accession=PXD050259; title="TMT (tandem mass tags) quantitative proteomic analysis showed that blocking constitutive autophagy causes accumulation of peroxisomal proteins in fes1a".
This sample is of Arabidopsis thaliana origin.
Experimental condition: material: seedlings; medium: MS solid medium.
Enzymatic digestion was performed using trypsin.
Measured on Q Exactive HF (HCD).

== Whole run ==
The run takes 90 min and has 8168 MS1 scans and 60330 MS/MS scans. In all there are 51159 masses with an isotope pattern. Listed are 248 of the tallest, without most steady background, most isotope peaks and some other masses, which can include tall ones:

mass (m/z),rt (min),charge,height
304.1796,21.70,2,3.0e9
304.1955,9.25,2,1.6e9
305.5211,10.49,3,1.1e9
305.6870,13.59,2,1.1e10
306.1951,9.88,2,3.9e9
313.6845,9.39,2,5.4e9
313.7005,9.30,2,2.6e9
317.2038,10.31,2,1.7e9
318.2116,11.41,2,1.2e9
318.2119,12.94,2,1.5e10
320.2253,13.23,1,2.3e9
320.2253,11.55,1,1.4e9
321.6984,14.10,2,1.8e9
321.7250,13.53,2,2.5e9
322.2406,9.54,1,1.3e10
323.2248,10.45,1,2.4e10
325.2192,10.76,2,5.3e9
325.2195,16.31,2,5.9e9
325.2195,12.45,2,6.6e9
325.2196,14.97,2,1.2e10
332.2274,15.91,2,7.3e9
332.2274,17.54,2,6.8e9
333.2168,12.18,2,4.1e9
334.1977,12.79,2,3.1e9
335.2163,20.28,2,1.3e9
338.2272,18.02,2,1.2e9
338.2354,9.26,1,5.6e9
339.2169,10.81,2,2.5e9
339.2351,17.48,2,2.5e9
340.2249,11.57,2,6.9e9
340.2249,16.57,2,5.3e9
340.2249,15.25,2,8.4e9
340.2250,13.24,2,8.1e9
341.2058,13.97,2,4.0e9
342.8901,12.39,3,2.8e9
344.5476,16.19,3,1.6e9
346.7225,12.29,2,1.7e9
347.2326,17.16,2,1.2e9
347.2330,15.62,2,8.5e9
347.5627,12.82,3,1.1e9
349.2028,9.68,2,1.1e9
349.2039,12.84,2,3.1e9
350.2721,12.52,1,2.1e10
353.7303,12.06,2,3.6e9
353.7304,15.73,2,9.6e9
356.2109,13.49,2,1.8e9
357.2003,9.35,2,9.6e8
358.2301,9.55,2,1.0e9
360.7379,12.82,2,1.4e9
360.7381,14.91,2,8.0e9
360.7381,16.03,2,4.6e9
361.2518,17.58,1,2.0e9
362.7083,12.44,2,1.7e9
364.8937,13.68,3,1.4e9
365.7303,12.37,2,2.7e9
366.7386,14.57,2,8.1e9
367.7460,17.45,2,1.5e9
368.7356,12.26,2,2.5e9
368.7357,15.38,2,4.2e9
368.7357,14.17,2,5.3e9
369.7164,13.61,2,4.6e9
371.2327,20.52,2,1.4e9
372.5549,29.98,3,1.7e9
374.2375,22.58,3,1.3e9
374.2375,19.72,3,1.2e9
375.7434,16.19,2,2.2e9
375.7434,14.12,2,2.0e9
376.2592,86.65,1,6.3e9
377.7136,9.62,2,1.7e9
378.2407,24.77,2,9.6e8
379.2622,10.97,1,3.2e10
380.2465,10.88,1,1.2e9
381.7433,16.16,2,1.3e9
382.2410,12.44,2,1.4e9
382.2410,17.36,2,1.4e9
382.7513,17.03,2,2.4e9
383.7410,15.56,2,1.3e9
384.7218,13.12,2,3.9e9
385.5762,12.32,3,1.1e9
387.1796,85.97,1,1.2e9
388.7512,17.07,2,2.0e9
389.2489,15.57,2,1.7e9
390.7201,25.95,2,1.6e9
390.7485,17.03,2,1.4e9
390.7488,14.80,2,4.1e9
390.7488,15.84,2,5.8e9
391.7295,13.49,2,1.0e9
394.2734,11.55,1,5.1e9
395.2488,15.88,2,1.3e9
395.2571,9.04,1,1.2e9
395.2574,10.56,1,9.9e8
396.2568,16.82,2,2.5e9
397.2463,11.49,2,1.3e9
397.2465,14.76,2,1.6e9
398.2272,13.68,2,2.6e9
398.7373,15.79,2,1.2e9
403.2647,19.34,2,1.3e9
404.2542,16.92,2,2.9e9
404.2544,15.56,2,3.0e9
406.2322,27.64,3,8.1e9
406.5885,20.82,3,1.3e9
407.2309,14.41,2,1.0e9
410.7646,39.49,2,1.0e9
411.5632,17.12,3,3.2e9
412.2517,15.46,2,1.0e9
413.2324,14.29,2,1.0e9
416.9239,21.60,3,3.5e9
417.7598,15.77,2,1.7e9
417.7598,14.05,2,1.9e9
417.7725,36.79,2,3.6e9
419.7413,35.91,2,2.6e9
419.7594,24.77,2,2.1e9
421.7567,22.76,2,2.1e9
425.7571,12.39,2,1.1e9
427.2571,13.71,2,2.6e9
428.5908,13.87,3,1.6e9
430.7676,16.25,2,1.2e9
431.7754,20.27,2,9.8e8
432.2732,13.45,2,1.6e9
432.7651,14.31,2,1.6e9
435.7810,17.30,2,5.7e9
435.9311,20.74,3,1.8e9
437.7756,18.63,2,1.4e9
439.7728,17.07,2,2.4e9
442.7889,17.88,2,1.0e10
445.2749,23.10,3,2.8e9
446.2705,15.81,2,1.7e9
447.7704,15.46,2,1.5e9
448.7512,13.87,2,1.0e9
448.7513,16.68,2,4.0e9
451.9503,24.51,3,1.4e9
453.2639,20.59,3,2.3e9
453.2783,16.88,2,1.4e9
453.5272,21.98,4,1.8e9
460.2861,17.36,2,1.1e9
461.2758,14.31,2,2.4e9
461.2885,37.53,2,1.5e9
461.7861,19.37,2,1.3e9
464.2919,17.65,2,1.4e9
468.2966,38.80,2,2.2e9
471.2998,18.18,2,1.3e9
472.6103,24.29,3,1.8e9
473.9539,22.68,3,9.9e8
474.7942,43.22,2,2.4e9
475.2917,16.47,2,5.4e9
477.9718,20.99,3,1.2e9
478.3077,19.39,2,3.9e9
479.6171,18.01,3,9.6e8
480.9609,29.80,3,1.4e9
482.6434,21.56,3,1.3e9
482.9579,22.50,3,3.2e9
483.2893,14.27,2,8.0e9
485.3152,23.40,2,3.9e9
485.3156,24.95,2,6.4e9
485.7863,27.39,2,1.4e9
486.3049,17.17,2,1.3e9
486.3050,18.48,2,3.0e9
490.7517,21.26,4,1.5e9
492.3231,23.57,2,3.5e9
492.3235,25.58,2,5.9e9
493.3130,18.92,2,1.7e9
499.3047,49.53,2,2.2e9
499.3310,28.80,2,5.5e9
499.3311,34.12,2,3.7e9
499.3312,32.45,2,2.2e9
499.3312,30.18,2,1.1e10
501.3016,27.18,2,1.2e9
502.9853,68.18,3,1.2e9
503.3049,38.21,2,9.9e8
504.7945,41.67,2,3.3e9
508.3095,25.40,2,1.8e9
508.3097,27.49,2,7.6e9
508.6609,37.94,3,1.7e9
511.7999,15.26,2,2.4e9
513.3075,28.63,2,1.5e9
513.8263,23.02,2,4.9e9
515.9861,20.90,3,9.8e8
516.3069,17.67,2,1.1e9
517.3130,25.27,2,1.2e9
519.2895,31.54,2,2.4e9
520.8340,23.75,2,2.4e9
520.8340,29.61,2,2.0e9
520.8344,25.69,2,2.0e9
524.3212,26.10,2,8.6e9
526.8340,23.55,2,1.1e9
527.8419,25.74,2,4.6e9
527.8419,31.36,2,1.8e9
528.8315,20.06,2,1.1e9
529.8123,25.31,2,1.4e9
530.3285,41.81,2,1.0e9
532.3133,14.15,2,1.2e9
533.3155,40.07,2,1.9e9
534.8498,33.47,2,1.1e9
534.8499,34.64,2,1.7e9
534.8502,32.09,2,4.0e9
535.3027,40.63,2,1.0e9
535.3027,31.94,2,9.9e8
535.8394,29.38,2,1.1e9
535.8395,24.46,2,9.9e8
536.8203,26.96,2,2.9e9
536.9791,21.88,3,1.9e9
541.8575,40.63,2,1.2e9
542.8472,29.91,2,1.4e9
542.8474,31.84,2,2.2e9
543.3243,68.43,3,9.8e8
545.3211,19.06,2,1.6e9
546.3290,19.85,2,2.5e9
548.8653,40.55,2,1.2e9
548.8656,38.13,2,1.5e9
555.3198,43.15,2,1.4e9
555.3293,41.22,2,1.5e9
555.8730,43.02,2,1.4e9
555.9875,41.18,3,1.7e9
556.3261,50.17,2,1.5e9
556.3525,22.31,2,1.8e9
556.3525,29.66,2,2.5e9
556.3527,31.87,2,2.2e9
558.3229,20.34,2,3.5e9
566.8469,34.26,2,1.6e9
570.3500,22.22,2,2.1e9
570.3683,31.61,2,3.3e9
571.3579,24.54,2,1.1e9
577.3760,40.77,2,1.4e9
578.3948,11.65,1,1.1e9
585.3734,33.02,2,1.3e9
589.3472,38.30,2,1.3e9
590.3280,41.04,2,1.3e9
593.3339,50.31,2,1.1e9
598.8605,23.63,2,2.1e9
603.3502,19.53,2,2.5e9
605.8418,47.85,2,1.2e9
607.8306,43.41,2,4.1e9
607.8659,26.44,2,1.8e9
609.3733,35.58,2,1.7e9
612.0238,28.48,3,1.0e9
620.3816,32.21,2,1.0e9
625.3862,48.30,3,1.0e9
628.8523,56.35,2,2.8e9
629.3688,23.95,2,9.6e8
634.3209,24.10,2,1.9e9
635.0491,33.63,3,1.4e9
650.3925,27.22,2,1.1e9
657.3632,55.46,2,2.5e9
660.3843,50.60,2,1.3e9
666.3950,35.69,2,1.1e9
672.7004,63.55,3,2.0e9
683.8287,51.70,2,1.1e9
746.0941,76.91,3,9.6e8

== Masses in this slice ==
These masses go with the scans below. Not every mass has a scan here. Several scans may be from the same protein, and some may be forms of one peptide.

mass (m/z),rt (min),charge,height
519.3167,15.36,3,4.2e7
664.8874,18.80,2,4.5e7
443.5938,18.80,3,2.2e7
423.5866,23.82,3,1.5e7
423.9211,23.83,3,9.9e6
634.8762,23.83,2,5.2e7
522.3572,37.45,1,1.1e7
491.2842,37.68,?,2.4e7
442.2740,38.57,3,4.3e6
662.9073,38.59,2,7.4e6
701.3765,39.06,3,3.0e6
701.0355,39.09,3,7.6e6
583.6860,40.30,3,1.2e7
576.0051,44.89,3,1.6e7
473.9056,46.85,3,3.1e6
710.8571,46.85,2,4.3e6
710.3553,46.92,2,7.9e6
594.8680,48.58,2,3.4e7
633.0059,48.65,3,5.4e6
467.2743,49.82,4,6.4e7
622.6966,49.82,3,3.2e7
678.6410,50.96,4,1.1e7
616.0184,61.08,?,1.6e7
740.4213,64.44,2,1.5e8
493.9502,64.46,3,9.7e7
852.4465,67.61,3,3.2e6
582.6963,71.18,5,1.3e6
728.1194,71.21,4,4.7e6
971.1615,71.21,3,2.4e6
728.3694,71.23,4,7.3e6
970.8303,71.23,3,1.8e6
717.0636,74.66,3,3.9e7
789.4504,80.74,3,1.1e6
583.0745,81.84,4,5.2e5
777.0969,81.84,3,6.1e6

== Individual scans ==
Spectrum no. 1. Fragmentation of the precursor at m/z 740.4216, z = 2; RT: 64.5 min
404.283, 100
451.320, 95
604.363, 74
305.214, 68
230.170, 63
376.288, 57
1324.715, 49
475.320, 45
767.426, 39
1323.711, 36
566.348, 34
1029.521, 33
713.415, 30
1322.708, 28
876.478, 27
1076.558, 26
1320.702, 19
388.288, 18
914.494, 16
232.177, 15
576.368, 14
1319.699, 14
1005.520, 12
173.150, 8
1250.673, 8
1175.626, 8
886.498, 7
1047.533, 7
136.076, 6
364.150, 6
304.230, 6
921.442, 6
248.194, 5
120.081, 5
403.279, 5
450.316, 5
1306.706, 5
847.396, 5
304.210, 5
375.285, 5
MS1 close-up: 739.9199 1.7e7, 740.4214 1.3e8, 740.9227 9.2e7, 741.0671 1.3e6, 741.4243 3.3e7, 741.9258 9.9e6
Candidate: [TMTpro]-VAEYFDK[TMTpro] (prob. 99%)
From: Serine hydroxymethyltransferase 1, mitochondrial (SHM1, Q9SZJ5)
Identified fragments: 451.32 y1+ | 566.35 y2+ | 713.42 y3+ | 876.48 y4+ | 1005.52 y5+ | 1076.56 y6+ | 404.28 b1+ | 475.32 b2+ | 604.36 b3+ | 767.43 b4+ | 914.49 b5+ | 1029.52 b6+ | 376.29 a1+ | 576.37 a3+ | 886.50 a5+ | 364.15 AEY internal | 120.08 immonium F | 136.08 immonium Y | 305.21 whole tag

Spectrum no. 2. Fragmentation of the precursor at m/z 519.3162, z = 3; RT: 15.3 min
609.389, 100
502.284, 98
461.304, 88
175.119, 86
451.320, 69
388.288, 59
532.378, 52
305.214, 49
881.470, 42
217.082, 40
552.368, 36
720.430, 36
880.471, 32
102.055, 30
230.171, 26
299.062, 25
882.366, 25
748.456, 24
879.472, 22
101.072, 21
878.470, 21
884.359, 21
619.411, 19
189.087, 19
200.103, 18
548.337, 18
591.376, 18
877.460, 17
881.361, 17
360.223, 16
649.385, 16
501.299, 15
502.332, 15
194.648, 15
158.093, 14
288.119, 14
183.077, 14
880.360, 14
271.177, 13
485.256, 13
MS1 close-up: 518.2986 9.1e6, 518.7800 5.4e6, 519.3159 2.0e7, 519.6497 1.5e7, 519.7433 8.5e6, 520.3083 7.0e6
Candidate: VK[TMTpro]SEAQGTK[TMTpro] (prob. 99%)
From: Serine hydroxymethyltransferase 1, mitochondrial (SHM1, Q9SZJ5)
Identified fragments: 451.32 y1+ | 552.37 y2+ | 609.39 y3+ | 532.38 b2+ | 619.41 b3+ | 748.46 b4+ | 591.38 y3-H2O+ | 360.22 y4-H2O++ | 288.12 SEA internal | 649.39 K[TMTpro]SE internal | 101.07 immonium Q | 102.06 immonium E | 305.21 whole tag

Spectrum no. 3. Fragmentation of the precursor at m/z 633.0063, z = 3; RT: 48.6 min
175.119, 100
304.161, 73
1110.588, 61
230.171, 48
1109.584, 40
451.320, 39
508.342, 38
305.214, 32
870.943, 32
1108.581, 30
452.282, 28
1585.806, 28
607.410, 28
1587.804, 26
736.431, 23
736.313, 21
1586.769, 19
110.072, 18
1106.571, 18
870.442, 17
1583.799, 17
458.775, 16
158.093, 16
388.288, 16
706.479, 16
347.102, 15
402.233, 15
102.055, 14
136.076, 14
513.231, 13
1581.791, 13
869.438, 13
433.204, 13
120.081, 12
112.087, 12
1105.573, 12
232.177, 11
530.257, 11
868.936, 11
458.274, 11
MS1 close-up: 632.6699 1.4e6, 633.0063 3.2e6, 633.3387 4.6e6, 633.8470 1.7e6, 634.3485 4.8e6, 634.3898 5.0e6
Candidate: [TMTpro]-FFK[TMTpro]ESSEEER via the M+1 peak (prob. 99%)
From: Ferritin-1, chloroplastic (FER1, Q39101)
Identified fragments: 175.12 y1+ | 304.16 y2+ | 433.20 y3+ | 736.31 y6+ | 452.28 b1+ | 158.09 y1-NH3+ | 102.06 immonium E | 112.09 immonium R-NH3 | 120.08 immonium F | 305.21 whole tag

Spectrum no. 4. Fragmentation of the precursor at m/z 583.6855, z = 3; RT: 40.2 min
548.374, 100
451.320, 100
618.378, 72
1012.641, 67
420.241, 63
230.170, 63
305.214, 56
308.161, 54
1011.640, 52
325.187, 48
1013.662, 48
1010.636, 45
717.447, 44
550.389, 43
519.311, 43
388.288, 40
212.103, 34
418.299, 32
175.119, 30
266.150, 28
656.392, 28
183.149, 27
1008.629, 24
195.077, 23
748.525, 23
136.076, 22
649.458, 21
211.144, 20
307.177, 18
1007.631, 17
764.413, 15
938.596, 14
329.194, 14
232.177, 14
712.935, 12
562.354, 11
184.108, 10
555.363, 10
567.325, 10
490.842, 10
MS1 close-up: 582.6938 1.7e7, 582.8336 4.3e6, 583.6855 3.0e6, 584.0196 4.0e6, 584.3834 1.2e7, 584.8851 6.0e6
Candidate: NPLLSDEK[TMTpro]PK[TMTpro] (prob. 99%)
From: Ankyrin repeat domain-containing protein 2A (AKR2A, Q9SAR5)
Identified fragments: 451.32 y1+ | 548.37 y2+ | 490.84 y3++ | 555.36 y4++ | 656.39 y6++ | 712.94 y7++ | 212.10 b2+ | 325.19 b3+ | 195.08 b2-NH3+ | 307.18 b3-H2O+ | 308.16 b3-NH3+ | 184.11 a2+ | 764.41 SDEK[TMTpro] internal | 305.21 whole tag

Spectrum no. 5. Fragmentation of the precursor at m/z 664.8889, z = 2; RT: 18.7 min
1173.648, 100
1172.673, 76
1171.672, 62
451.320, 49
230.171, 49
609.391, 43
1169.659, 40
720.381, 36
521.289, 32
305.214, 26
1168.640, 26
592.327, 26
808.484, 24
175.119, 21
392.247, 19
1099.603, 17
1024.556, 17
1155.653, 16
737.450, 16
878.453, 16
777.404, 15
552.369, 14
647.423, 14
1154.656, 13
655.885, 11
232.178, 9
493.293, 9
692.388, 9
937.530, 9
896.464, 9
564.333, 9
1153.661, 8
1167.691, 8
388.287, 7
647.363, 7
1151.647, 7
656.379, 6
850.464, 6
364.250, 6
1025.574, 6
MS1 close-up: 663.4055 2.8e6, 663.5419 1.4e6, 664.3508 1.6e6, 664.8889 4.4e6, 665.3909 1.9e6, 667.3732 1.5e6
Relative to scan 2, the neutral mass is about 227.16 Da lighter. The peaks in common include that scan's y1+, y2+ and y3+. Moved by the same mass: scan 2's b3+ to 392.25 (b1+ here), b4+ to 521.29 (b2+ here).
Candidate: [TMTpro]-SEAQGTK[TMTpro] (prob. 99%)
From: Serine hydroxymethyltransferase 1, mitochondrial (SHM1, Q9SZJ5)
Identified fragments: 451.32 y1+ | 552.37 y2+ | 609.39 y3+ | 737.45 y4+ | 808.48 y5+ | 937.53 y6+ | 392.25 b1+ | 521.29 b2+ | 592.33 b3+ | 720.38 b4+ | 777.40 b5+ | 878.45 b6+ | 364.25 a1+ | 493.29 a2+ | 564.33 a3+ | 692.39 a4+ | 850.46 a6+ | 655.89 p-H2O++ | 656.38 p-NH3++ | 305.21 whole tag

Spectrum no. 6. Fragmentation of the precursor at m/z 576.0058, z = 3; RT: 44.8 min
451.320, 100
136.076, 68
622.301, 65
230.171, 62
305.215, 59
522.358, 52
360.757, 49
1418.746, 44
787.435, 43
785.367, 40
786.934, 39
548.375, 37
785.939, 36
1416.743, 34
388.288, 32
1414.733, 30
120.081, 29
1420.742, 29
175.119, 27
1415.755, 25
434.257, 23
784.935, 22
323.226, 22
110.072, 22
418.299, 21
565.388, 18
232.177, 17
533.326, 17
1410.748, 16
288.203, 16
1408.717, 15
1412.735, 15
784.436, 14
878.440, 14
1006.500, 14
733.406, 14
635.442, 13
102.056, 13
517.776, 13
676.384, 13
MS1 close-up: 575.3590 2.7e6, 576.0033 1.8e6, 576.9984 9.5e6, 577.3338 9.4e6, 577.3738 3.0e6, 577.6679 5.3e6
Candidate: [TMTpro]-IDAEASDLRK[TMTpro] (prob. 99%)
From: At5g13560 (At5g13560, Q8GY46)
Identified fragments: 451.32 y1+ | 360.76 y3++ | 418.30 b1+ | 533.33 b2+ | 733.41 b4+ | 1006.50 b7+ | 102.06 immonium E | 305.22 whole tag

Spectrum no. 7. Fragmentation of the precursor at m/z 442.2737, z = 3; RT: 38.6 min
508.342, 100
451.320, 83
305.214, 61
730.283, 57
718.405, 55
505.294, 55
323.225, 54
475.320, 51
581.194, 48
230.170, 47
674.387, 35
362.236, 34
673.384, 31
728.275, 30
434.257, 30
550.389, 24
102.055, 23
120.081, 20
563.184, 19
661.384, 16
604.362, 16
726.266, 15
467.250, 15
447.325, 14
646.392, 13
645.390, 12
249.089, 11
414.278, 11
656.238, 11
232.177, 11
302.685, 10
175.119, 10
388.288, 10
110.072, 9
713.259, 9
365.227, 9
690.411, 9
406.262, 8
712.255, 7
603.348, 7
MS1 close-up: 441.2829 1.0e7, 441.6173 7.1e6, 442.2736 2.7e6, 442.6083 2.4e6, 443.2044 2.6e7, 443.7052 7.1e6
Candidate: [TMTpro]-GIEGGVGK[TMTpro] (prob. 99%)
From: Uncharacterized protein At3g63180 (At3g63180, Q0WND7)
Identified fragments: 451.32 y1+ | 508.34 y2+ | 362.24 b1+ | 475.32 b2+ | 604.36 b3+ | 661.38 b4+ | 718.41 b5+ | 447.33 a2+ | 690.41 a5+ | 102.06 immonium E | 305.21 whole tag

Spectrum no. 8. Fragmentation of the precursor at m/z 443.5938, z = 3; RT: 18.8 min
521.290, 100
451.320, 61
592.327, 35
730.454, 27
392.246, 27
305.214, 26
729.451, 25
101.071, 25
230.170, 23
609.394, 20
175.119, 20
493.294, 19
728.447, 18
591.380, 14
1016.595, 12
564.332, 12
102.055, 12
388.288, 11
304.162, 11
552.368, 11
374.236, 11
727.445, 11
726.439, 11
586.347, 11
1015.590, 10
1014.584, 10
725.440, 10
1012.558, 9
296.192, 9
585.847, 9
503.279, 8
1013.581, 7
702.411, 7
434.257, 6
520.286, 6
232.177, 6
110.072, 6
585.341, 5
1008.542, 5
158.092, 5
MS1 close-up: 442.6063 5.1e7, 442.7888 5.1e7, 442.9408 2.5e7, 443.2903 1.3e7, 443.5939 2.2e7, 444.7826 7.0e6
Same neutral mass as scan 5, at another charge and at about the same time. Recurring here: that scan's b1+, b2+, b3+, y1+, y2+ and y3+.
Candidate: [TMTpro]-SEAQGTK[TMTpro] (prob. 99%)
From: Serine hydroxymethyltransferase 1, mitochondrial (SHM1, Q9SZJ5)
Identified fragments: 451.32 y1+ | 552.37 y2+ | 609.39 y3+ | 392.25 b1+ | 521.29 b2+ | 592.33 b3+ | 591.38 y3-H2O+ | 296.19 y3-H2O++ | 503.28 b2-H2O+ | 493.29 a2+ | 564.33 a3+ | 101.07 immonium Q | 102.06 immonium E | 305.21 whole tag

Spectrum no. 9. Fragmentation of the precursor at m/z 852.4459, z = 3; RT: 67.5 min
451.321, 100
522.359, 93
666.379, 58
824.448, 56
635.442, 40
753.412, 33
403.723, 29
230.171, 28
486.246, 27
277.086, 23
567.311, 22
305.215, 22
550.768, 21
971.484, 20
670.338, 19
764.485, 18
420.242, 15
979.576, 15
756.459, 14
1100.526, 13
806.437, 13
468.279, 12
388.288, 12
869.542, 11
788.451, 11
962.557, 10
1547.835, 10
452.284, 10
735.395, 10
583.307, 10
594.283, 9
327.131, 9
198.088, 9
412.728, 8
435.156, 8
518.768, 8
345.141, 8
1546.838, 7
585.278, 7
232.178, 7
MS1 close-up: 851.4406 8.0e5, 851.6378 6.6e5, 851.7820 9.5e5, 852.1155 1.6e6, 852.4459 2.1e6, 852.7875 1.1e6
Candidate: [TMTpro]-DFVSAM[Oxidation]ESSSTIQSEIAK[TMTpro] via the M+1 peak (prob. 99%)
From: Serine hydroxymethyltransferase 1, mitochondrial (SHM1, Q9SZJ5)
Identified fragments: 451.32 y1+ | 522.36 y2+ | 635.44 y3+ | 764.49 y4+ | 979.58 y6+ | 420.24 b1+ | 567.31 b2+ | 666.38 b3+ | 753.41 b4+ | 824.45 b5+ | 971.48 b6+ | 1100.53 b7+ | 962.56 y6-NH3+ | 735.40 b4-H2O+ | 806.44 b5-H2O+ | 277.09 M[Oxidation]E internal | 327.13 QSE-H2O internal | 345.14 QSE internal | 435.16 SAM[Oxidation]E internal | 305.22 whole tag

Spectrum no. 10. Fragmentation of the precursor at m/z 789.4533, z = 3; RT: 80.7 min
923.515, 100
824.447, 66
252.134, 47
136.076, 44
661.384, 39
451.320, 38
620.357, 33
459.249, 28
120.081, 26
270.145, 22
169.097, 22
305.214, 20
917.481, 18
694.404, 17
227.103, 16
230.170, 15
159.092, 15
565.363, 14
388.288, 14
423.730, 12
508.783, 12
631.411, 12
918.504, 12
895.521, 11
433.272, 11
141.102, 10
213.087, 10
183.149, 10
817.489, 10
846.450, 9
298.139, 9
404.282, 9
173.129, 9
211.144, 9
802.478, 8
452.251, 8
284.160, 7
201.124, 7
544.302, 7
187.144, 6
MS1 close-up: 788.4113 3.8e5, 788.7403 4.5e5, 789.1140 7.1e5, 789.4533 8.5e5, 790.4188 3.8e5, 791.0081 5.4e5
Candidate: [TMTpro]-DSLPEAVALLDEIENK[TMTpro] via the M+2 peak (prob. 90%)
From: Small ribosomal subunit protein mS78 (rPPR3a) (At1g55890, Q9LG23)
Identified fragments: 451.32 y1+ | 565.36 y2+ | 694.40 y3+ | 620.36 b3+ | 846.45 b5+ | 917.48 b6+ | 298.14 PEA internal | 305.21 whole tag

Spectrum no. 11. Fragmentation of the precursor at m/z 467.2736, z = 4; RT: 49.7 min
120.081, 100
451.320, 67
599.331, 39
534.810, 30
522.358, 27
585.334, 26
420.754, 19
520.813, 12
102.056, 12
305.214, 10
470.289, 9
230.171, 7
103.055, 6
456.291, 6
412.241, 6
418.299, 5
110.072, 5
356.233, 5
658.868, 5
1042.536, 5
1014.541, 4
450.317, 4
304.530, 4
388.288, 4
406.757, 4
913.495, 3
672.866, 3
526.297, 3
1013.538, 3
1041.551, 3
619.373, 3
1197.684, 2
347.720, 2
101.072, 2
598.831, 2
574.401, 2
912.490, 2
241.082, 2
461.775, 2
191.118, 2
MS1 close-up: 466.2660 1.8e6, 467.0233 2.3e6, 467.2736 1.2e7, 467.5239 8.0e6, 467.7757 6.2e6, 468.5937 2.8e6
Candidate: [TMTpro]-LRHEVEEFAK[TMTpro] (prob. 99%)
From: Serine hydroxymethyltransferase 1, mitochondrial (SHM1, Q9SZJ5)
Identified fragments: 451.32 y1+ | 522.36 y2+ | 418.30 b1+ | 574.40 b2+ | 356.23 b3++ | 420.75 b4++ | 470.29 b5++ | 534.81 b6++ | 599.33 b7++ | 672.87 b8++ | 347.72 b3-NH3++ | 412.24 b4-NH3++ | 461.78 b5-NH3++ | 526.30 b6-NH3++ | 102.06 immonium E | 110.07 immonium H | 120.08 immonium F | 305.21 whole tag

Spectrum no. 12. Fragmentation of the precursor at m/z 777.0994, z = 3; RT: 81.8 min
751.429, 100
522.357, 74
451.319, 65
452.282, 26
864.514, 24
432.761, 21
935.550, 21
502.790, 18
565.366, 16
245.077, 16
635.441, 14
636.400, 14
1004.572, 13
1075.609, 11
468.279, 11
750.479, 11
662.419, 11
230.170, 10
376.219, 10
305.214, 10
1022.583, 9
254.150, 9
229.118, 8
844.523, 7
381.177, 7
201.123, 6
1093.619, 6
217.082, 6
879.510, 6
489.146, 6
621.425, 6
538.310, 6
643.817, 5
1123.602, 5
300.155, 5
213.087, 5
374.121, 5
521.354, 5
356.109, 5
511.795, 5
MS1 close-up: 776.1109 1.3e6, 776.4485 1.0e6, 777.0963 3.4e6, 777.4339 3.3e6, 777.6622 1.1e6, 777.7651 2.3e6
Candidate: [TMTpro]-FLADLASAIDEEDIAK[TMTpro] (prob. 99%)
From: Alpha-soluble NSF attachment protein 2 (ASNAP2, Q9SPE6) (or a close relative)
Identified fragments: 451.32 y1+ | 522.36 y2+ | 635.44 y3+ | 879.51 y5+ | 452.28 b1+ | 565.37 b2+ | 636.40 b3+ | 751.43 b4+ | 864.51 b5+ | 935.55 b6+ | 1022.58 b7+ | 1093.62 b8+ | 1004.57 b7-H2O+ | 1075.61 b8-H2O+ | 201.12 DL-CO internal | 217.08 DE-CO internal | 229.12 DL internal | 245.08 DE internal | 300.16 LAD internal | 356.11 DEE-H2O internal | 374.12 DEE internal | 489.15 DEED internal | 305.21 whole tag

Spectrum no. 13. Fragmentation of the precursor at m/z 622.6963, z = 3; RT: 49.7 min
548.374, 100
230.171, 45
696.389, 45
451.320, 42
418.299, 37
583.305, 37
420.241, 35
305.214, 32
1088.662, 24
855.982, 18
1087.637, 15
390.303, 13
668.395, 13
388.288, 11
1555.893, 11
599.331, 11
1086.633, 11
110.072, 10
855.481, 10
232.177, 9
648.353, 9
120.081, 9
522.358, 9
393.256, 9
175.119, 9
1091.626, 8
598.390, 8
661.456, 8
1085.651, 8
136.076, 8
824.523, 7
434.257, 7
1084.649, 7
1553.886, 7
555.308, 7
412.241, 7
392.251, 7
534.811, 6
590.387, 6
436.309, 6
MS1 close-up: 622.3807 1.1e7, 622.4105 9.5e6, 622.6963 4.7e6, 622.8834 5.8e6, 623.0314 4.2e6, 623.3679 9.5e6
Same neutral mass as scan 11, in a different charge state and at about the same time. Shared peaks include scan 11's b1+, b6++, b7++, y1+ and y2+.
Candidate: [TMTpro]-LRHEVEEFAK[TMTpro] (prob. 98%)
From: Serine hydroxymethyltransferase 1, mitochondrial (SHM1, Q9SZJ5)
Identified fragments: 451.32 y1+ | 522.36 y2+ | 418.30 b1+ | 534.81 b6++ | 599.33 b7++ | 412.24 b4-NH3++ | 390.30 a1+ | 110.07 immonium H | 120.08 immonium F | 305.21 whole tag

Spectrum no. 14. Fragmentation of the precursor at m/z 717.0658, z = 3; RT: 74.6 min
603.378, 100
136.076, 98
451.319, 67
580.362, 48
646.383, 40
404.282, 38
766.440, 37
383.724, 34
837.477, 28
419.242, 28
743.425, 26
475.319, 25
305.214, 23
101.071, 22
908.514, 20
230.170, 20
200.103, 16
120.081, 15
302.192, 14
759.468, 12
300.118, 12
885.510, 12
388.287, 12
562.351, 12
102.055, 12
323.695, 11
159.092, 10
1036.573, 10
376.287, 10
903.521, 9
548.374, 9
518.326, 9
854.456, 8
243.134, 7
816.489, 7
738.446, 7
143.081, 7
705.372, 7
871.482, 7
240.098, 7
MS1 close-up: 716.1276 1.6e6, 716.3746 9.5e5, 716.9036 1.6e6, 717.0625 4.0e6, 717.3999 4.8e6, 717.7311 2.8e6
Candidate: [TMTpro]-VAQYAAQLEQYEK[TMTpro] (prob. 99%)
From: Alpha-soluble NSF attachment protein 2 (ASNAP2, Q9SPE6)
Identified fragments: 451.32 y1+ | 580.36 y2+ | 743.43 y3+ | 871.48 y4+ | 404.28 b1+ | 475.32 b2+ | 603.38 b3+ | 766.44 b4+ | 837.48 b5+ | 908.51 b6+ | 1036.57 b7+ | 562.35 y2-H2O+ | 854.46 y4-NH3+ | 376.29 a1+ | 738.45 a4+ | 143.08 AA internal | 200.10 AQ internal | 243.13 LE internal | 101.07 immonium Q | 102.06 immonium E | 136.08 immonium Y | 305.21 whole tag

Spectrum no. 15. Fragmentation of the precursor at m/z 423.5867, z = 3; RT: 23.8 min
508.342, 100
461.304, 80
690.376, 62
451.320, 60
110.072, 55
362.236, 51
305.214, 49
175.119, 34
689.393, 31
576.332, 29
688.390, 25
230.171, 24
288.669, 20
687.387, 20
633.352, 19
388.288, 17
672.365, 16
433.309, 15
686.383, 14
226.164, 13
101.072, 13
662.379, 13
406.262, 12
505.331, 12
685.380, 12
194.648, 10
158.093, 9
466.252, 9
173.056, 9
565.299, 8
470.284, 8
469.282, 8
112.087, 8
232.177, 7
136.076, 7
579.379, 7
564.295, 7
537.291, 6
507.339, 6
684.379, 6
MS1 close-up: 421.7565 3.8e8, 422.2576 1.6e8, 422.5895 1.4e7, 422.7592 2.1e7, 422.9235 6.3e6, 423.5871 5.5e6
Candidate: [TMTpro]-GVDGGAGK[TMTpro] (prob. 99%)
From: Uncharacterized protein At3g63180 (At3g63180, Q0WND7)
Identified fragments: 451.32 y1+ | 226.16 y1++ | 508.34 y2+ | 579.38 y3+ | 362.24 b1+ | 461.30 b2+ | 576.33 b3+ | 633.35 b4+ | 690.38 b5+ | 672.37 b5-H2O+ | 433.31 a2+ | 662.38 a5+ | 173.06 DG internal | 305.21 whole tag

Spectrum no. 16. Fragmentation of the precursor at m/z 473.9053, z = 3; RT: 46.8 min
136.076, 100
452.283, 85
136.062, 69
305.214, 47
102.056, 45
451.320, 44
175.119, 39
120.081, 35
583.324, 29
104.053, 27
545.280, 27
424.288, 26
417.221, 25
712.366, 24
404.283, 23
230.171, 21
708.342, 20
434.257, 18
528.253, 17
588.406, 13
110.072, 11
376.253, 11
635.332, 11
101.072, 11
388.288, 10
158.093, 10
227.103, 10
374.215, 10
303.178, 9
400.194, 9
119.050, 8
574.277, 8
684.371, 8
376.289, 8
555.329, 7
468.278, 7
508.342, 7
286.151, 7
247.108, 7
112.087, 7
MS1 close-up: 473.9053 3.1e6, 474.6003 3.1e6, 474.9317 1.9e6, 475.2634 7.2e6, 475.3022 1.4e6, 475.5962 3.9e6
Candidate: [TMTpro]-FMEYQNQR (prob. 99%)
From: Ferritin-1, chloroplastic (FER1, Q39101)
Identified fragments: 175.12 y1+ | 303.18 y2+ | 417.22 y3+ | 545.28 y4+ | 708.34 y5+ | 452.28 b1+ | 583.32 b2+ | 712.37 b3+ | 158.09 y1-NH3+ | 286.15 y2-NH3+ | 400.19 y3-NH3+ | 528.25 y4-NH3+ | 424.29 a1+ | 555.33 a2+ | 684.37 a3+ | 101.07 immonium Q | 102.06 immonium E | 104.05 immonium M | 112.09 immonium R-NH3 | 120.08 immonium F | 136.08 immonium Y | 305.21 whole tag

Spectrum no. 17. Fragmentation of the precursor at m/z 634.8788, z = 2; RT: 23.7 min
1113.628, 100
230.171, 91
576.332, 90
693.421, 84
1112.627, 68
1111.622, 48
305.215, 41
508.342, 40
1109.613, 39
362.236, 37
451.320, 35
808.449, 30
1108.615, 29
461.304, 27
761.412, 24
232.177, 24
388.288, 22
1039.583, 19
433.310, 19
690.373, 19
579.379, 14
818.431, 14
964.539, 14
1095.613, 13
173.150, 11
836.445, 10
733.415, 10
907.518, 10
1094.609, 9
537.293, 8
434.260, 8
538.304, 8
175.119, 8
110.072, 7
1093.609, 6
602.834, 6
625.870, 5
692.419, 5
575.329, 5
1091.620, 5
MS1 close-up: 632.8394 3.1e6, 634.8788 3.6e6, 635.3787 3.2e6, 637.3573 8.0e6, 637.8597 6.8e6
Same neutral mass as scan 15, at another charge and at about the same time. Recurring here: scan 15's b1+, b2+, b3+, b5+, y1+, y2+ and y3+.
Candidate: [TMTpro]-GVDGGAGK[TMTpro] (prob. 99%)
From: Uncharacterized protein At3g63180 (At3g63180, Q0WND7)
Identified fragments: 451.32 y1+ | 508.34 y2+ | 579.38 y3+ | 693.42 y5+ | 808.45 y6+ | 907.52 y7+ | 362.24 b1+ | 461.30 b2+ | 576.33 b3+ | 690.37 b5+ | 761.41 b6+ | 818.43 b7+ | 433.31 a2+ | 733.42 a6+ | 625.87 p-H2O++ | 305.22 whole tag

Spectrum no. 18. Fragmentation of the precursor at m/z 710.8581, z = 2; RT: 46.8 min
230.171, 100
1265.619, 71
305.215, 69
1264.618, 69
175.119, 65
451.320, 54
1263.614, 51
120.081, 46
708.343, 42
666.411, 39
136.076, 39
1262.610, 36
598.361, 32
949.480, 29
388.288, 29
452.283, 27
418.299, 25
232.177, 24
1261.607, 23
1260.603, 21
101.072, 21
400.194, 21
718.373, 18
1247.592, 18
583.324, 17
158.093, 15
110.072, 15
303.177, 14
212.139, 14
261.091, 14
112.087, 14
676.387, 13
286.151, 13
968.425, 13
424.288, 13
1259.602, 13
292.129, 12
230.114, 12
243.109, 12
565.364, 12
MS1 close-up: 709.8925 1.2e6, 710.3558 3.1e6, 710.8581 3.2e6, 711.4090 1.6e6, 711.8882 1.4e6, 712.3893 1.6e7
Candidate: [TMTpro]-FMEYQNQR via the M+1 peak (prob. 99%)
From: Ferritin-1, chloroplastic (FER1, Q39101)
Identified fragments: 175.12 y1+ | 303.18 y2+ | 708.34 y5+ | 968.43 y7+ | 452.28 b1+ | 583.32 b2+ | 158.09 y1-NH3+ | 286.15 y2-NH3+ | 400.19 y3-NH3+ | 424.29 a1+ | 101.07 immonium Q | 112.09 immonium R-NH3 | 120.08 immonium F | 136.08 immonium Y | 305.22 whole tag

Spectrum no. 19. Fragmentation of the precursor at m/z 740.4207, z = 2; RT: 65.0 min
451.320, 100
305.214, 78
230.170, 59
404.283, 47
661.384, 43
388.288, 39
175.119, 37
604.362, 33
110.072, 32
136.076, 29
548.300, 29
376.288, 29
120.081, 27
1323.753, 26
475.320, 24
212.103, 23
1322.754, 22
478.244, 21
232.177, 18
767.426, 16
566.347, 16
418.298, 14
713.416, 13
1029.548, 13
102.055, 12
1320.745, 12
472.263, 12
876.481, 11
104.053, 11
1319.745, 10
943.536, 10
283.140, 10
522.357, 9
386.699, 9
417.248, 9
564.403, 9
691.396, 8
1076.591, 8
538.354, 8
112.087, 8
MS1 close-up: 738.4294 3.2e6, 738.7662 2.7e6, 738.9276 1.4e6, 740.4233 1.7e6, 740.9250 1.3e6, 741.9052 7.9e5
Same precursor as scan 1. The peaks in common include scan 1's b1+, b2+, b3+, b4+, y1+, y2+, y3+ and y4+.
Candidate: [TMTpro]-VAEYFDK[TMTpro] (prob. 99%)
From: Serine hydroxymethyltransferase 1, mitochondrial (SHM1, Q9SZJ5)
Identified fragments: 451.32 y1+ | 566.35 y2+ | 713.42 y3+ | 876.48 y4+ | 404.28 b1+ | 475.32 b2+ | 604.36 b3+ | 767.43 b4+ | 376.29 a1+ | 102.06 immonium E | 120.08 immonium F | 136.08 immonium Y | 305.21 whole tag

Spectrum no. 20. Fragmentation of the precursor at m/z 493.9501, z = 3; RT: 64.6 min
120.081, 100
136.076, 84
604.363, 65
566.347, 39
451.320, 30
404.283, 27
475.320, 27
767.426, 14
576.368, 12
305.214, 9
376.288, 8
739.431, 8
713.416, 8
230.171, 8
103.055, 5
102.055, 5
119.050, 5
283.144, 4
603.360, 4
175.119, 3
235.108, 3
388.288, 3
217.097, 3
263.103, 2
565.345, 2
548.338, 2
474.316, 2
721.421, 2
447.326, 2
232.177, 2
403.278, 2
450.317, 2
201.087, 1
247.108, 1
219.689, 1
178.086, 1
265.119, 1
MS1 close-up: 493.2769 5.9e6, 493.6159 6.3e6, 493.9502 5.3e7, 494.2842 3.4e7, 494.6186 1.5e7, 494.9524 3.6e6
Same neutral mass as scan 1, at another charge and at about the same time. Shared peaks include scan 1's b1+, b2+, b3+, b4+, y1+, y2+ and y3+.
Candidate: [TMTpro]-VAEYFDK[TMTpro] (prob. 99%)
From: Serine hydroxymethyltransferase 1, mitochondrial (SHM1, Q9SZJ5)
Identified fragments: 451.32 y1+ | 566.35 y2+ | 713.42 y3+ | 404.28 b1+ | 475.32 b2+ | 604.36 b3+ | 767.43 b4+ | 548.34 y2-H2O+ | 376.29 a1+ | 447.33 a2+ | 576.37 a3+ | 739.43 a4+ | 201.09 AE internal | 235.11 FD-CO internal | 263.10 FD internal | 102.06 immonium E | 120.08 immonium F | 136.08 immonium Y | 305.21 whole tag

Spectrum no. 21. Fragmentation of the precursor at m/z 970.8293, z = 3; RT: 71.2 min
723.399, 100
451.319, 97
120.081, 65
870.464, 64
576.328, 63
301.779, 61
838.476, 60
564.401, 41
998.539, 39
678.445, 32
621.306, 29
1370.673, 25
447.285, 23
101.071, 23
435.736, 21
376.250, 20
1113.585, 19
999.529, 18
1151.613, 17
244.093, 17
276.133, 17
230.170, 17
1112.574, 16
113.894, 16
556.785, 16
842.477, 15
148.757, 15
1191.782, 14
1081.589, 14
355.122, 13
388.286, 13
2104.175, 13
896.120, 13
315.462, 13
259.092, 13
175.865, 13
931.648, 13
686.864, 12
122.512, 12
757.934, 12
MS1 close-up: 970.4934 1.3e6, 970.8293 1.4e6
Candidate: [TMTpro]-AAEFFQNEEVTTSANQC[Carbamidomethyl]NLK[TMTpro] via the M+1 peak (prob. 99%)
From: Alpha-soluble NSF attachment protein 2 (ASNAP2, Q9SPE6)
Identified fragments: 451.32 y1+ | 564.40 y2+ | 678.45 y3+ | 838.48 y4+ | 1151.61 y7+ | 376.25 b1+ | 447.29 b2+ | 576.33 b3+ | 723.40 b4+ | 870.46 b5+ | 998.54 b6+ | 1112.57 b7+ | 842.48 a5+ | 244.09 NE internal | 259.09 EE internal | 276.13 FQ internal | 101.07 immonium Q | 120.08 immonium F | 1113.59 b7+ 13C

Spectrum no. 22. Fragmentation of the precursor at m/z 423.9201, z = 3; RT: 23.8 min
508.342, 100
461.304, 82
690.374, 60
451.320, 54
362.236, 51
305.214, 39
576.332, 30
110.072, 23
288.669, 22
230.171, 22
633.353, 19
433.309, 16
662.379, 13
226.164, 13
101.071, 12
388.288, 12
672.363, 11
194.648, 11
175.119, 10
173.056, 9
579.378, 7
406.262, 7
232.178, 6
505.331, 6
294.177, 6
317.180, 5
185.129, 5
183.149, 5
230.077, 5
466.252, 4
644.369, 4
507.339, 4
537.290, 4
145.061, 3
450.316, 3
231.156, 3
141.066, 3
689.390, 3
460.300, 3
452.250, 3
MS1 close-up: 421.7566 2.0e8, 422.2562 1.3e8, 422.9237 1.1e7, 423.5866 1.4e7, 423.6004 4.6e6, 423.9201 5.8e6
Candidate: [TMTpro]-GVDGGAGK[TMTpro] via the M+1 peak (prob. 99%)
From: Uncharacterized protein At3g63180 (At3g63180, Q0WND7)
Identified fragments: 451.32 y1+ | 226.16 y1++ | 508.34 y2+ | 579.38 y3+ | 362.24 b1+ | 461.30 b2+ | 576.33 b3+ | 633.35 b4+ | 690.37 b5+ | 672.36 b5-H2O+ | 433.31 a2+ | 662.38 a5+ | 145.06 DG-CO internal | 173.06 DG internal | 230.08 DGG internal | 305.21 whole tag

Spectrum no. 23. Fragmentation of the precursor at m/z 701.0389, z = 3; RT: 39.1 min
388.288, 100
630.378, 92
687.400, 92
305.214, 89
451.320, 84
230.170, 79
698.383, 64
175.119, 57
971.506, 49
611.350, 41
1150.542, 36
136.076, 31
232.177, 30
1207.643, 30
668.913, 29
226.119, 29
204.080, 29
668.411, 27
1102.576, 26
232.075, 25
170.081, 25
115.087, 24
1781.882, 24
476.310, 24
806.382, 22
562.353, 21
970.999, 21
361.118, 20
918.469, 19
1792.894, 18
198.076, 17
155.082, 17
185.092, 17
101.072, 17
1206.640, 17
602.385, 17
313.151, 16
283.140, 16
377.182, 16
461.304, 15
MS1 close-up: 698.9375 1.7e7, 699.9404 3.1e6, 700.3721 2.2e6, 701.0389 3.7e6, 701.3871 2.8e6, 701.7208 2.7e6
Candidate: [TMTpro]-K[TMTpro]VDTNEAASC[Carbamidomethyl]LER (prob. 90%)
From: Alpha-soluble NSF attachment protein 2 (ASNAP2, Q9SPE6)
Identified fragments: 175.12 y1+ | 806.38 y7+ | 476.31 b3++ | 305.21 whole tag

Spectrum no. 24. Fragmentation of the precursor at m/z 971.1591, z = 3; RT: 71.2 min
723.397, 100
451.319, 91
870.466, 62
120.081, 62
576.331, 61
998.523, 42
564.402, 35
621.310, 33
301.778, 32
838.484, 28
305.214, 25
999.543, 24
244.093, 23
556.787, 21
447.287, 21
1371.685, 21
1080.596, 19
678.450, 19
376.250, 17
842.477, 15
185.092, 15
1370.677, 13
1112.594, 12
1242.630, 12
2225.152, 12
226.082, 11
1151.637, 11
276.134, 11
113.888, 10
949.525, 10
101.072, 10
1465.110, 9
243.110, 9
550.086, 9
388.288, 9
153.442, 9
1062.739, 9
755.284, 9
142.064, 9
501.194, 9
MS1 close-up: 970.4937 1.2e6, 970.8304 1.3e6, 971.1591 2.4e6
Candidate: [TMTpro]-AAEFFQNEEVTTSANQC[Carbamidomethyl]NLK[TMTpro] via the M+2 peak (prob. 90%); else [TMTpro]-AAEFFQNEEVTTSAN[Deamidated]QC[Carbamidomethyl]NLK[TMTpro] via the M+1 peak (prob. 5%)
The 1 Da shift has two readings: isotope or deamidation.
From: Alpha-soluble NSF attachment protein 2 (ASNAP2, Q9SPE6)
Identified fragments (first sequence): 451.32 y1+ | 564.40 y2+ | 678.45 y3+ | 838.48 y4+ | 376.25 b1+ | 447.29 b2+ | 576.33 b3+ | 723.40 b4+ | 870.47 b5+ | 998.52 b6+ | 842.48 a5+ | 226.08 NE-H2O internal | 243.11 QN internal | 244.09 NE internal | 276.13 FQ internal | 501.19 QNEE internal | 101.07 immonium Q | 120.08 immonium F | 305.21 whole tag

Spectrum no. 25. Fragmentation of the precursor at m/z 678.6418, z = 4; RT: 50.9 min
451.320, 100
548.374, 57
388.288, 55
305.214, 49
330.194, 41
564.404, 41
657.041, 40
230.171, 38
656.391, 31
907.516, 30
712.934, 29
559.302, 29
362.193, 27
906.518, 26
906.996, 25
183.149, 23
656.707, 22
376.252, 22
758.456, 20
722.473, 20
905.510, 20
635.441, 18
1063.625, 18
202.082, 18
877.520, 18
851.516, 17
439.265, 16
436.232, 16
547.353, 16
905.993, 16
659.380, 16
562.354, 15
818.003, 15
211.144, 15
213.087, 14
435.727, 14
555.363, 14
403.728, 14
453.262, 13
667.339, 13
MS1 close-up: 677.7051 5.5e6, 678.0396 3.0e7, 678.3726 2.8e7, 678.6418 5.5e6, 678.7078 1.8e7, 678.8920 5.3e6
Against scan 4, this peptide measures about 962.50 Da heavier. The peaks in common include that scan's y1+, y2+, y4++, y6++ and y7++.
Candidate: [Acetyl]-ASNSEK[TMTpro]NPLLSDEK[TMTpro]PK[TMTpro] (prob. 90%)
From: Ankyrin repeat domain-containing protein 2A (AKR2A, Q9SAR5)
Identified fragments: 451.32 y1+ | 548.37 y2+ | 555.36 y4++ | 656.39 y6++ | 712.93 y7++ | 818.00 y9++ | 305.21 whole tag

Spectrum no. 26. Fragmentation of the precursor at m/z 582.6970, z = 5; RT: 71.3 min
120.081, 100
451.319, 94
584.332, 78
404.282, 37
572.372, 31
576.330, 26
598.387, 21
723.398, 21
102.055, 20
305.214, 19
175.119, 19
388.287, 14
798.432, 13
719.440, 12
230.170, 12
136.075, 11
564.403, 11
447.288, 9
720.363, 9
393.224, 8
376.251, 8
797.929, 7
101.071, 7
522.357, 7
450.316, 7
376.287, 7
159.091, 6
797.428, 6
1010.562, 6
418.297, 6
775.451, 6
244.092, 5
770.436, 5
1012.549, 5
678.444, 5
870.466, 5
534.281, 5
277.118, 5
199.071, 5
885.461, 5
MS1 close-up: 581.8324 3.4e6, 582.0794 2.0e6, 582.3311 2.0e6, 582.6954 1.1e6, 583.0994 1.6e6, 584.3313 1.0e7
Candidate: [TMTpro]-AAEFFQNEEVTTSANQC[Carbamidomethyl]NLK[TMTpro] (prob. 90%)
From: Alpha-soluble NSF attachment protein 2 (ASNAP2, Q9SPE6)
Identified fragments: 451.32 y1+ | 564.40 y2+ | 678.44 y3+ | 376.25 b1+ | 447.29 b2+ | 576.33 b3+ | 723.40 b4+ | 870.47 b5+ | 244.09 NE internal | 277.12 EF internal | 101.07 immonium Q | 102.06 immonium E | 120.08 immonium F | 305.21 whole tag

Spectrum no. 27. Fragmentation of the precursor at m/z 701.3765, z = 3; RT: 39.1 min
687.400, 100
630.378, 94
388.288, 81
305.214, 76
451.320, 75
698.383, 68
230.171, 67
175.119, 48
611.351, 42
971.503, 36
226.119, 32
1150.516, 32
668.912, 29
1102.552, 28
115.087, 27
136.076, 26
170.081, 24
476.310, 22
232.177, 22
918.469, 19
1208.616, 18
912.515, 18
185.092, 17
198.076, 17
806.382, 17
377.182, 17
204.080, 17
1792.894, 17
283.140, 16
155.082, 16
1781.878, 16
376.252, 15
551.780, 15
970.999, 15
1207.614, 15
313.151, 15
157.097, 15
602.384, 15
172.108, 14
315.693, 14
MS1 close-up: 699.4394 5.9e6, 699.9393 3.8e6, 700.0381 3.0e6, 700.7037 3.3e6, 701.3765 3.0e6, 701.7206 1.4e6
Candidate: [TMTpro]-K[TMTpro]VDTNEAASC[Carbamidomethyl]LER via the M+1 peak (prob. 55%); else another sequence or form (prob. 45%)
From: Alpha-soluble NSF attachment protein 2 (ASNAP2, Q9SPE6), if the peptide is right
Identified fragments: 175.12 y1+ | 806.38 y7+ | 1150.52 y10+ | 476.31 b3++ | 305.21 whole tag

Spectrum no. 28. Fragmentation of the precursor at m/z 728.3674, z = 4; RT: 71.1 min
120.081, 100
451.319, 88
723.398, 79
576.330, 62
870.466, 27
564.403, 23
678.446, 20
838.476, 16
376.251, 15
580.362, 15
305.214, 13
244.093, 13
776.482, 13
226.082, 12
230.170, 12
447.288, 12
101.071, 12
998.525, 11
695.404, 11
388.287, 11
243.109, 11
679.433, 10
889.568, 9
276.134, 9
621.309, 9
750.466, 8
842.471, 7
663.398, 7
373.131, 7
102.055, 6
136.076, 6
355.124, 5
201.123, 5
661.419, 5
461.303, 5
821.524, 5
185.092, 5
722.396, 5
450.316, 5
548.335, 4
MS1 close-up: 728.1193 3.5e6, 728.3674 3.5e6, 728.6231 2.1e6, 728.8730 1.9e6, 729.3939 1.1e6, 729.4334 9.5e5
Candidate: [TMTpro]-AAEFFQNEEVTTSAN[Deamidated]QC[Carbamidomethyl]NLK[TMTpro] (prob. 50%); else [TMTpro]-AAEFFQNEEVTTSANQC[Carbamidomethyl]NLK[TMTpro] via the M+1 peak (prob. 20%); else [TMTpro]-AAEFFQNEEVTTSANQ[Deamidated]C[Carbamidomethyl]NLK[TMTpro] (prob. 15%); else [TMTpro]-AAEFFQN[Deamidated]EEVTTSANQC[Carbamidomethyl]NLK[TMTpro] (prob. 5%)
The 1 Da shift has two readings: isotope or deamidation.
From: Alpha-soluble NSF attachment protein 2 (ASNAP2, Q9SPE6)
Identified fragments (first sequence): 451.32 y1+ | 564.40 y2+ | 678.45 y3+ | 838.48 y4+ | 376.25 b1+ | 447.29 b2+ | 576.33 b3+ | 723.40 b4+ | 870.47 b5+ | 998.53 b6+ | 661.42 y3-NH3+ | 548.34 a3+ | 695.40 a4+ | 842.47 a5+ | 201.12 VT internal | 226.08 NE-H2O internal | 243.11 QN internal | 244.09 NE internal | 276.13 FQ internal | 355.12 NEE-H2O internal | 373.13 NEE internal | 101.07 immonium Q | 102.06 immonium E | 120.08 immonium F | 305.21 whole tag

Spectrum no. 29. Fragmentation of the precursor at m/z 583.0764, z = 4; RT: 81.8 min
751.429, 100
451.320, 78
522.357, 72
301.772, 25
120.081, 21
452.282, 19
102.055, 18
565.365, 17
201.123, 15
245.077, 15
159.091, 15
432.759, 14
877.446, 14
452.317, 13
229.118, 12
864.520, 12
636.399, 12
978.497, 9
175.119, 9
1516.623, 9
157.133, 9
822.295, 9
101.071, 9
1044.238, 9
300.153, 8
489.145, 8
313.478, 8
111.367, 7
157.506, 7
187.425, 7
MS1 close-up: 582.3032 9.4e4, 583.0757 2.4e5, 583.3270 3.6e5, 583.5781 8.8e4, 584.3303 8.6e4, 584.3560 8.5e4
Same neutral mass as scan 12, at another charge and at about the same time. Shared peaks include scan 12's b1+, b2+, b3+, b4+, b5+, y1+ and y2+.
Candidate: [TMTpro]-FLADLASAIDEEDIAK[TMTpro] (prob. 90%)
From: Alpha-soluble NSF attachment protein 2 (ASNAP2, Q9SPE6) (or a close relative)
Identified fragments: 451.32 y1+ | 522.36 y2+ | 452.28 b1+ | 565.37 b2+ | 636.40 b3+ | 751.43 b4+ | 864.52 b5+ | 201.12 DL-CO internal | 229.12 DL internal | 245.08 DE internal | 300.15 LAD internal | 489.15 DEED internal | 102.06 immonium E | 120.08 immonium F

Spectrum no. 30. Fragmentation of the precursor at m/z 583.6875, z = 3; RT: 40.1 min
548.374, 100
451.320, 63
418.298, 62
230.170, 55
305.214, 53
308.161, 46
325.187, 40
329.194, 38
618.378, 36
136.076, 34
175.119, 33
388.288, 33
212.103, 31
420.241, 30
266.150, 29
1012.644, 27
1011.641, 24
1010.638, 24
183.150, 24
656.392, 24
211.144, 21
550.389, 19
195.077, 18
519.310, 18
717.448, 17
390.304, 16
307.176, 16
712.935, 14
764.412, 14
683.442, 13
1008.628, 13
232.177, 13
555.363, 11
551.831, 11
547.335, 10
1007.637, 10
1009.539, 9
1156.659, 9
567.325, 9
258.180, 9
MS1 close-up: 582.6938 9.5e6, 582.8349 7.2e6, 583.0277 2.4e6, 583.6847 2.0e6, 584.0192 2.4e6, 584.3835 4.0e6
The same precursor as scan 4 and at about the same time. Shared peaks include that scan's b2+, b3+, y1+, y2+, y4++, y6++ and y7++.
Candidate: NPLLSDEK[TMTpro]PK[TMTpro] (prob. 99%)
From: Ankyrin repeat domain-containing protein 2A (AKR2A, Q9SAR5)
Identified fragments: 451.32 y1+ | 548.37 y2+ | 555.36 y4++ | 656.39 y6++ | 712.94 y7++ | 212.10 b2+ | 325.19 b3+ | 195.08 b2-NH3+ | 307.18 b3-H2O+ | 308.16 b3-NH3+ | 764.41 SDEK[TMTpro] internal | 305.21 whole tag

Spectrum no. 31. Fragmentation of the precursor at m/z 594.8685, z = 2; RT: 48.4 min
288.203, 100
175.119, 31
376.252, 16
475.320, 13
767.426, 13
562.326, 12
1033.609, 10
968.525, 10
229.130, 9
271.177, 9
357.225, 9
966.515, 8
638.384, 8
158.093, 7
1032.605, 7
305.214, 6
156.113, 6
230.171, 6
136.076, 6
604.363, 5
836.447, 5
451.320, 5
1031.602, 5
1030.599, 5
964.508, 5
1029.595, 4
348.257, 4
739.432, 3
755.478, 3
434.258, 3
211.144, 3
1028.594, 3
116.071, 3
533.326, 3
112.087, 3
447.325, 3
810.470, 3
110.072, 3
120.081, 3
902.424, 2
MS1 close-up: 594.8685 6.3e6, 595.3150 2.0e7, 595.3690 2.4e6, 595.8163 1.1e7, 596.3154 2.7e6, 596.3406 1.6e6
Candidate: [TMTpro]-EVAPLISR (prob. 90%)
From: At5g13560 (At5g13560, Q8GY46)
Identified fragments: 175.12 y1+ | 755.48 y7+ | 434.26 b1+ | 533.33 b2+ | 604.36 b3+ | 158.09 y1-NH3+ | 357.23 y3-H2O+ | 112.09 immonium R-NH3 | 305.21 whole tag

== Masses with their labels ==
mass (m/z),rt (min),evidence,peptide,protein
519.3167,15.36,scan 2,VK[TMTpro]SEAQGTK[TMTpro],SHM1
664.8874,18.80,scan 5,[TMTpro]-SEAQGTK[TMTpro],SHM1
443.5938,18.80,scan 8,[TMTpro]-SEAQGTK[TMTpro],SHM1
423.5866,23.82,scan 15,[TMTpro]-GVDGGAGK[TMTpro],Uncharacterized protein At3g63180 (Q0WND7)
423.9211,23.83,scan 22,[TMTpro]-GVDGGAGK[TMTpro] via the M+1 peak,Uncharacterized protein At3g63180 (Q0WND7)
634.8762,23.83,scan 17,[TMTpro]-GVDGGAGK[TMTpro],Uncharacterized protein At3g63180 (Q0WND7)
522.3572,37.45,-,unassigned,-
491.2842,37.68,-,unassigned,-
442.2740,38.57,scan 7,[TMTpro]-GIEGGVGK[TMTpro],Uncharacterized protein At3g63180 (Q0WND7)
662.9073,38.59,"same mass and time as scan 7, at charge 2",[TMTpro]-GIEGGVGK[TMTpro],Uncharacterized protein At3g63180 (Q0WND7)
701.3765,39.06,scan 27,[TMTpro]-K[TMTpro]VDTNEAASC[Carbamidomethyl]LER via the M+1 peak (uncertain),"ASNAP2, if the peptide is right"
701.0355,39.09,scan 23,[TMTpro]-K[TMTpro]VDTNEAASC[Carbamidomethyl]LER,ASNAP2
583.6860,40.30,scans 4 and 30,NPLLSDEK[TMTpro]PK[TMTpro],AKR2A
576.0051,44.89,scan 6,[TMTpro]-IDAEASDLRK[TMTpro],At5g13560 (Q8GY46)
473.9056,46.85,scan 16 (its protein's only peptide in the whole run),[TMTpro]-FMEYQNQR,FER1 (rests on one peptide)
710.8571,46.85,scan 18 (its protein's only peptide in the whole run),[TMTpro]-FMEYQNQR via the M+1 peak,FER1 (rests on one peptide)
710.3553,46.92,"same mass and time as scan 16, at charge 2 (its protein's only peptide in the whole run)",[TMTpro]-FMEYQNQR,FER1 (rests on one peptide)
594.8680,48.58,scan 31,[TMTpro]-EVAPLISR,At5g13560 (Q8GY46)
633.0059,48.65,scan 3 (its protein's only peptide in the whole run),[TMTpro]-FFK[TMTpro]ESSEEER via the M+1 peak,FER1 (rests on one peptide)
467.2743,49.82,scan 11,[TMTpro]-LRHEVEEFAK[TMTpro],SHM1
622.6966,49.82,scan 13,[TMTpro]-LRHEVEEFAK[TMTpro],SHM1
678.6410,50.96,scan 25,[Acetyl]-ASNSEK[TMTpro]NPLLSDEK[TMTpro]PK[TMTpro],AKR2A
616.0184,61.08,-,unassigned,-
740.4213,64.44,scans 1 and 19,[TMTpro]-VAEYFDK[TMTpro],SHM1
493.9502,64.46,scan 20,[TMTpro]-VAEYFDK[TMTpro],SHM1
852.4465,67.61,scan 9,[TMTpro]-DFVSAM[Oxidation]ESSSTIQSEIAK[TMTpro] via the M+1 peak,SHM1
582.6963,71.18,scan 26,[TMTpro]-AAEFFQNEEVTTSANQC[Carbamidomethyl]NLK[TMTpro],ASNAP2
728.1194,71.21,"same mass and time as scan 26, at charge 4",[TMTpro]-AAEFFQNEEVTTSANQC[Carbamidomethyl]NLK[TMTpro],ASNAP2
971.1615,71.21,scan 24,[TMTpro]-AAEFFQNEEVTTSANQC[Carbamidomethyl]NLK[TMTpro] via the M+2 peak,ASNAP2
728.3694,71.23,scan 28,[TMTpro]-AAEFFQNEEVTTSAN[Deamidated]QC[Carbamidomethyl]NLK[TMTpro] (uncertain),ASNAP2
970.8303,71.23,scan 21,[TMTpro]-AAEFFQNEEVTTSANQC[Carbamidomethyl]NLK[TMTpro] via the M+1 peak,ASNAP2
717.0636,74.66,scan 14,[TMTpro]-VAQYAAQLEQYEK[TMTpro],ASNAP2
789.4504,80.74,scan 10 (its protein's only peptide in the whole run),[TMTpro]-DSLPEAVALLDEIENK[TMTpro] via the M+2 peak,At1g55890 (rests on one peptide)
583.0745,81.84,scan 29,[TMTpro]-FLADLASAIDEEDIAK[TMTpro],ASNAP2 (or a close relative)
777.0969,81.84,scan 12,[TMTpro]-FLADLASAIDEEDIAK[TMTpro],ASNAP2 (or a close relative)

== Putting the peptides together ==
- Scans 1, 2, 5, 8, 9, 11, 13, 19 and 20: 5 peptides of Serine hydroxymethyltransferase 1, mitochondrial (SHM1, Q9SZJ5). These scans cover residues 449-455, 463-471 and 474-501 of its 517 residues.
- Scans 3, 16 and 18: 2 peptides of Ferritin-1, chloroplastic (FER1, Q39101). These scans cover residues 132-141 and 147-154 of its 255 residues.
- Scans 4, 25 and 30: 2 peptides of Ankyrin repeat domain-containing protein 2A (AKR2A, Q9SAR5). These scans cover residues 2-17 of its 342 residues.
- Scans 6 and 31: 2 peptides of At5g13560 (At5g13560, Q8GY46). These scans cover residues 228-237 and 475-482 of its 679 residues.
- Scans 7, 15, 17 and 22: 2 peptides of Uncharacterized protein At3g63180 (At3g63180, Q0WND7). These scans cover residues 734-741 and 758-765 of its 800 residues.
- Scans 12, 14, 21, 23, 24, 26, 28 and 29: 4 peptides of Alpha-soluble NSF attachment protein 2 (ASNAP2, Q9SPE6). These scans cover residues 85-97, 138-170 and 234-249 of its 289 residues. 1 of the peptides could also come from a close relative. Scan 27 may belong here too.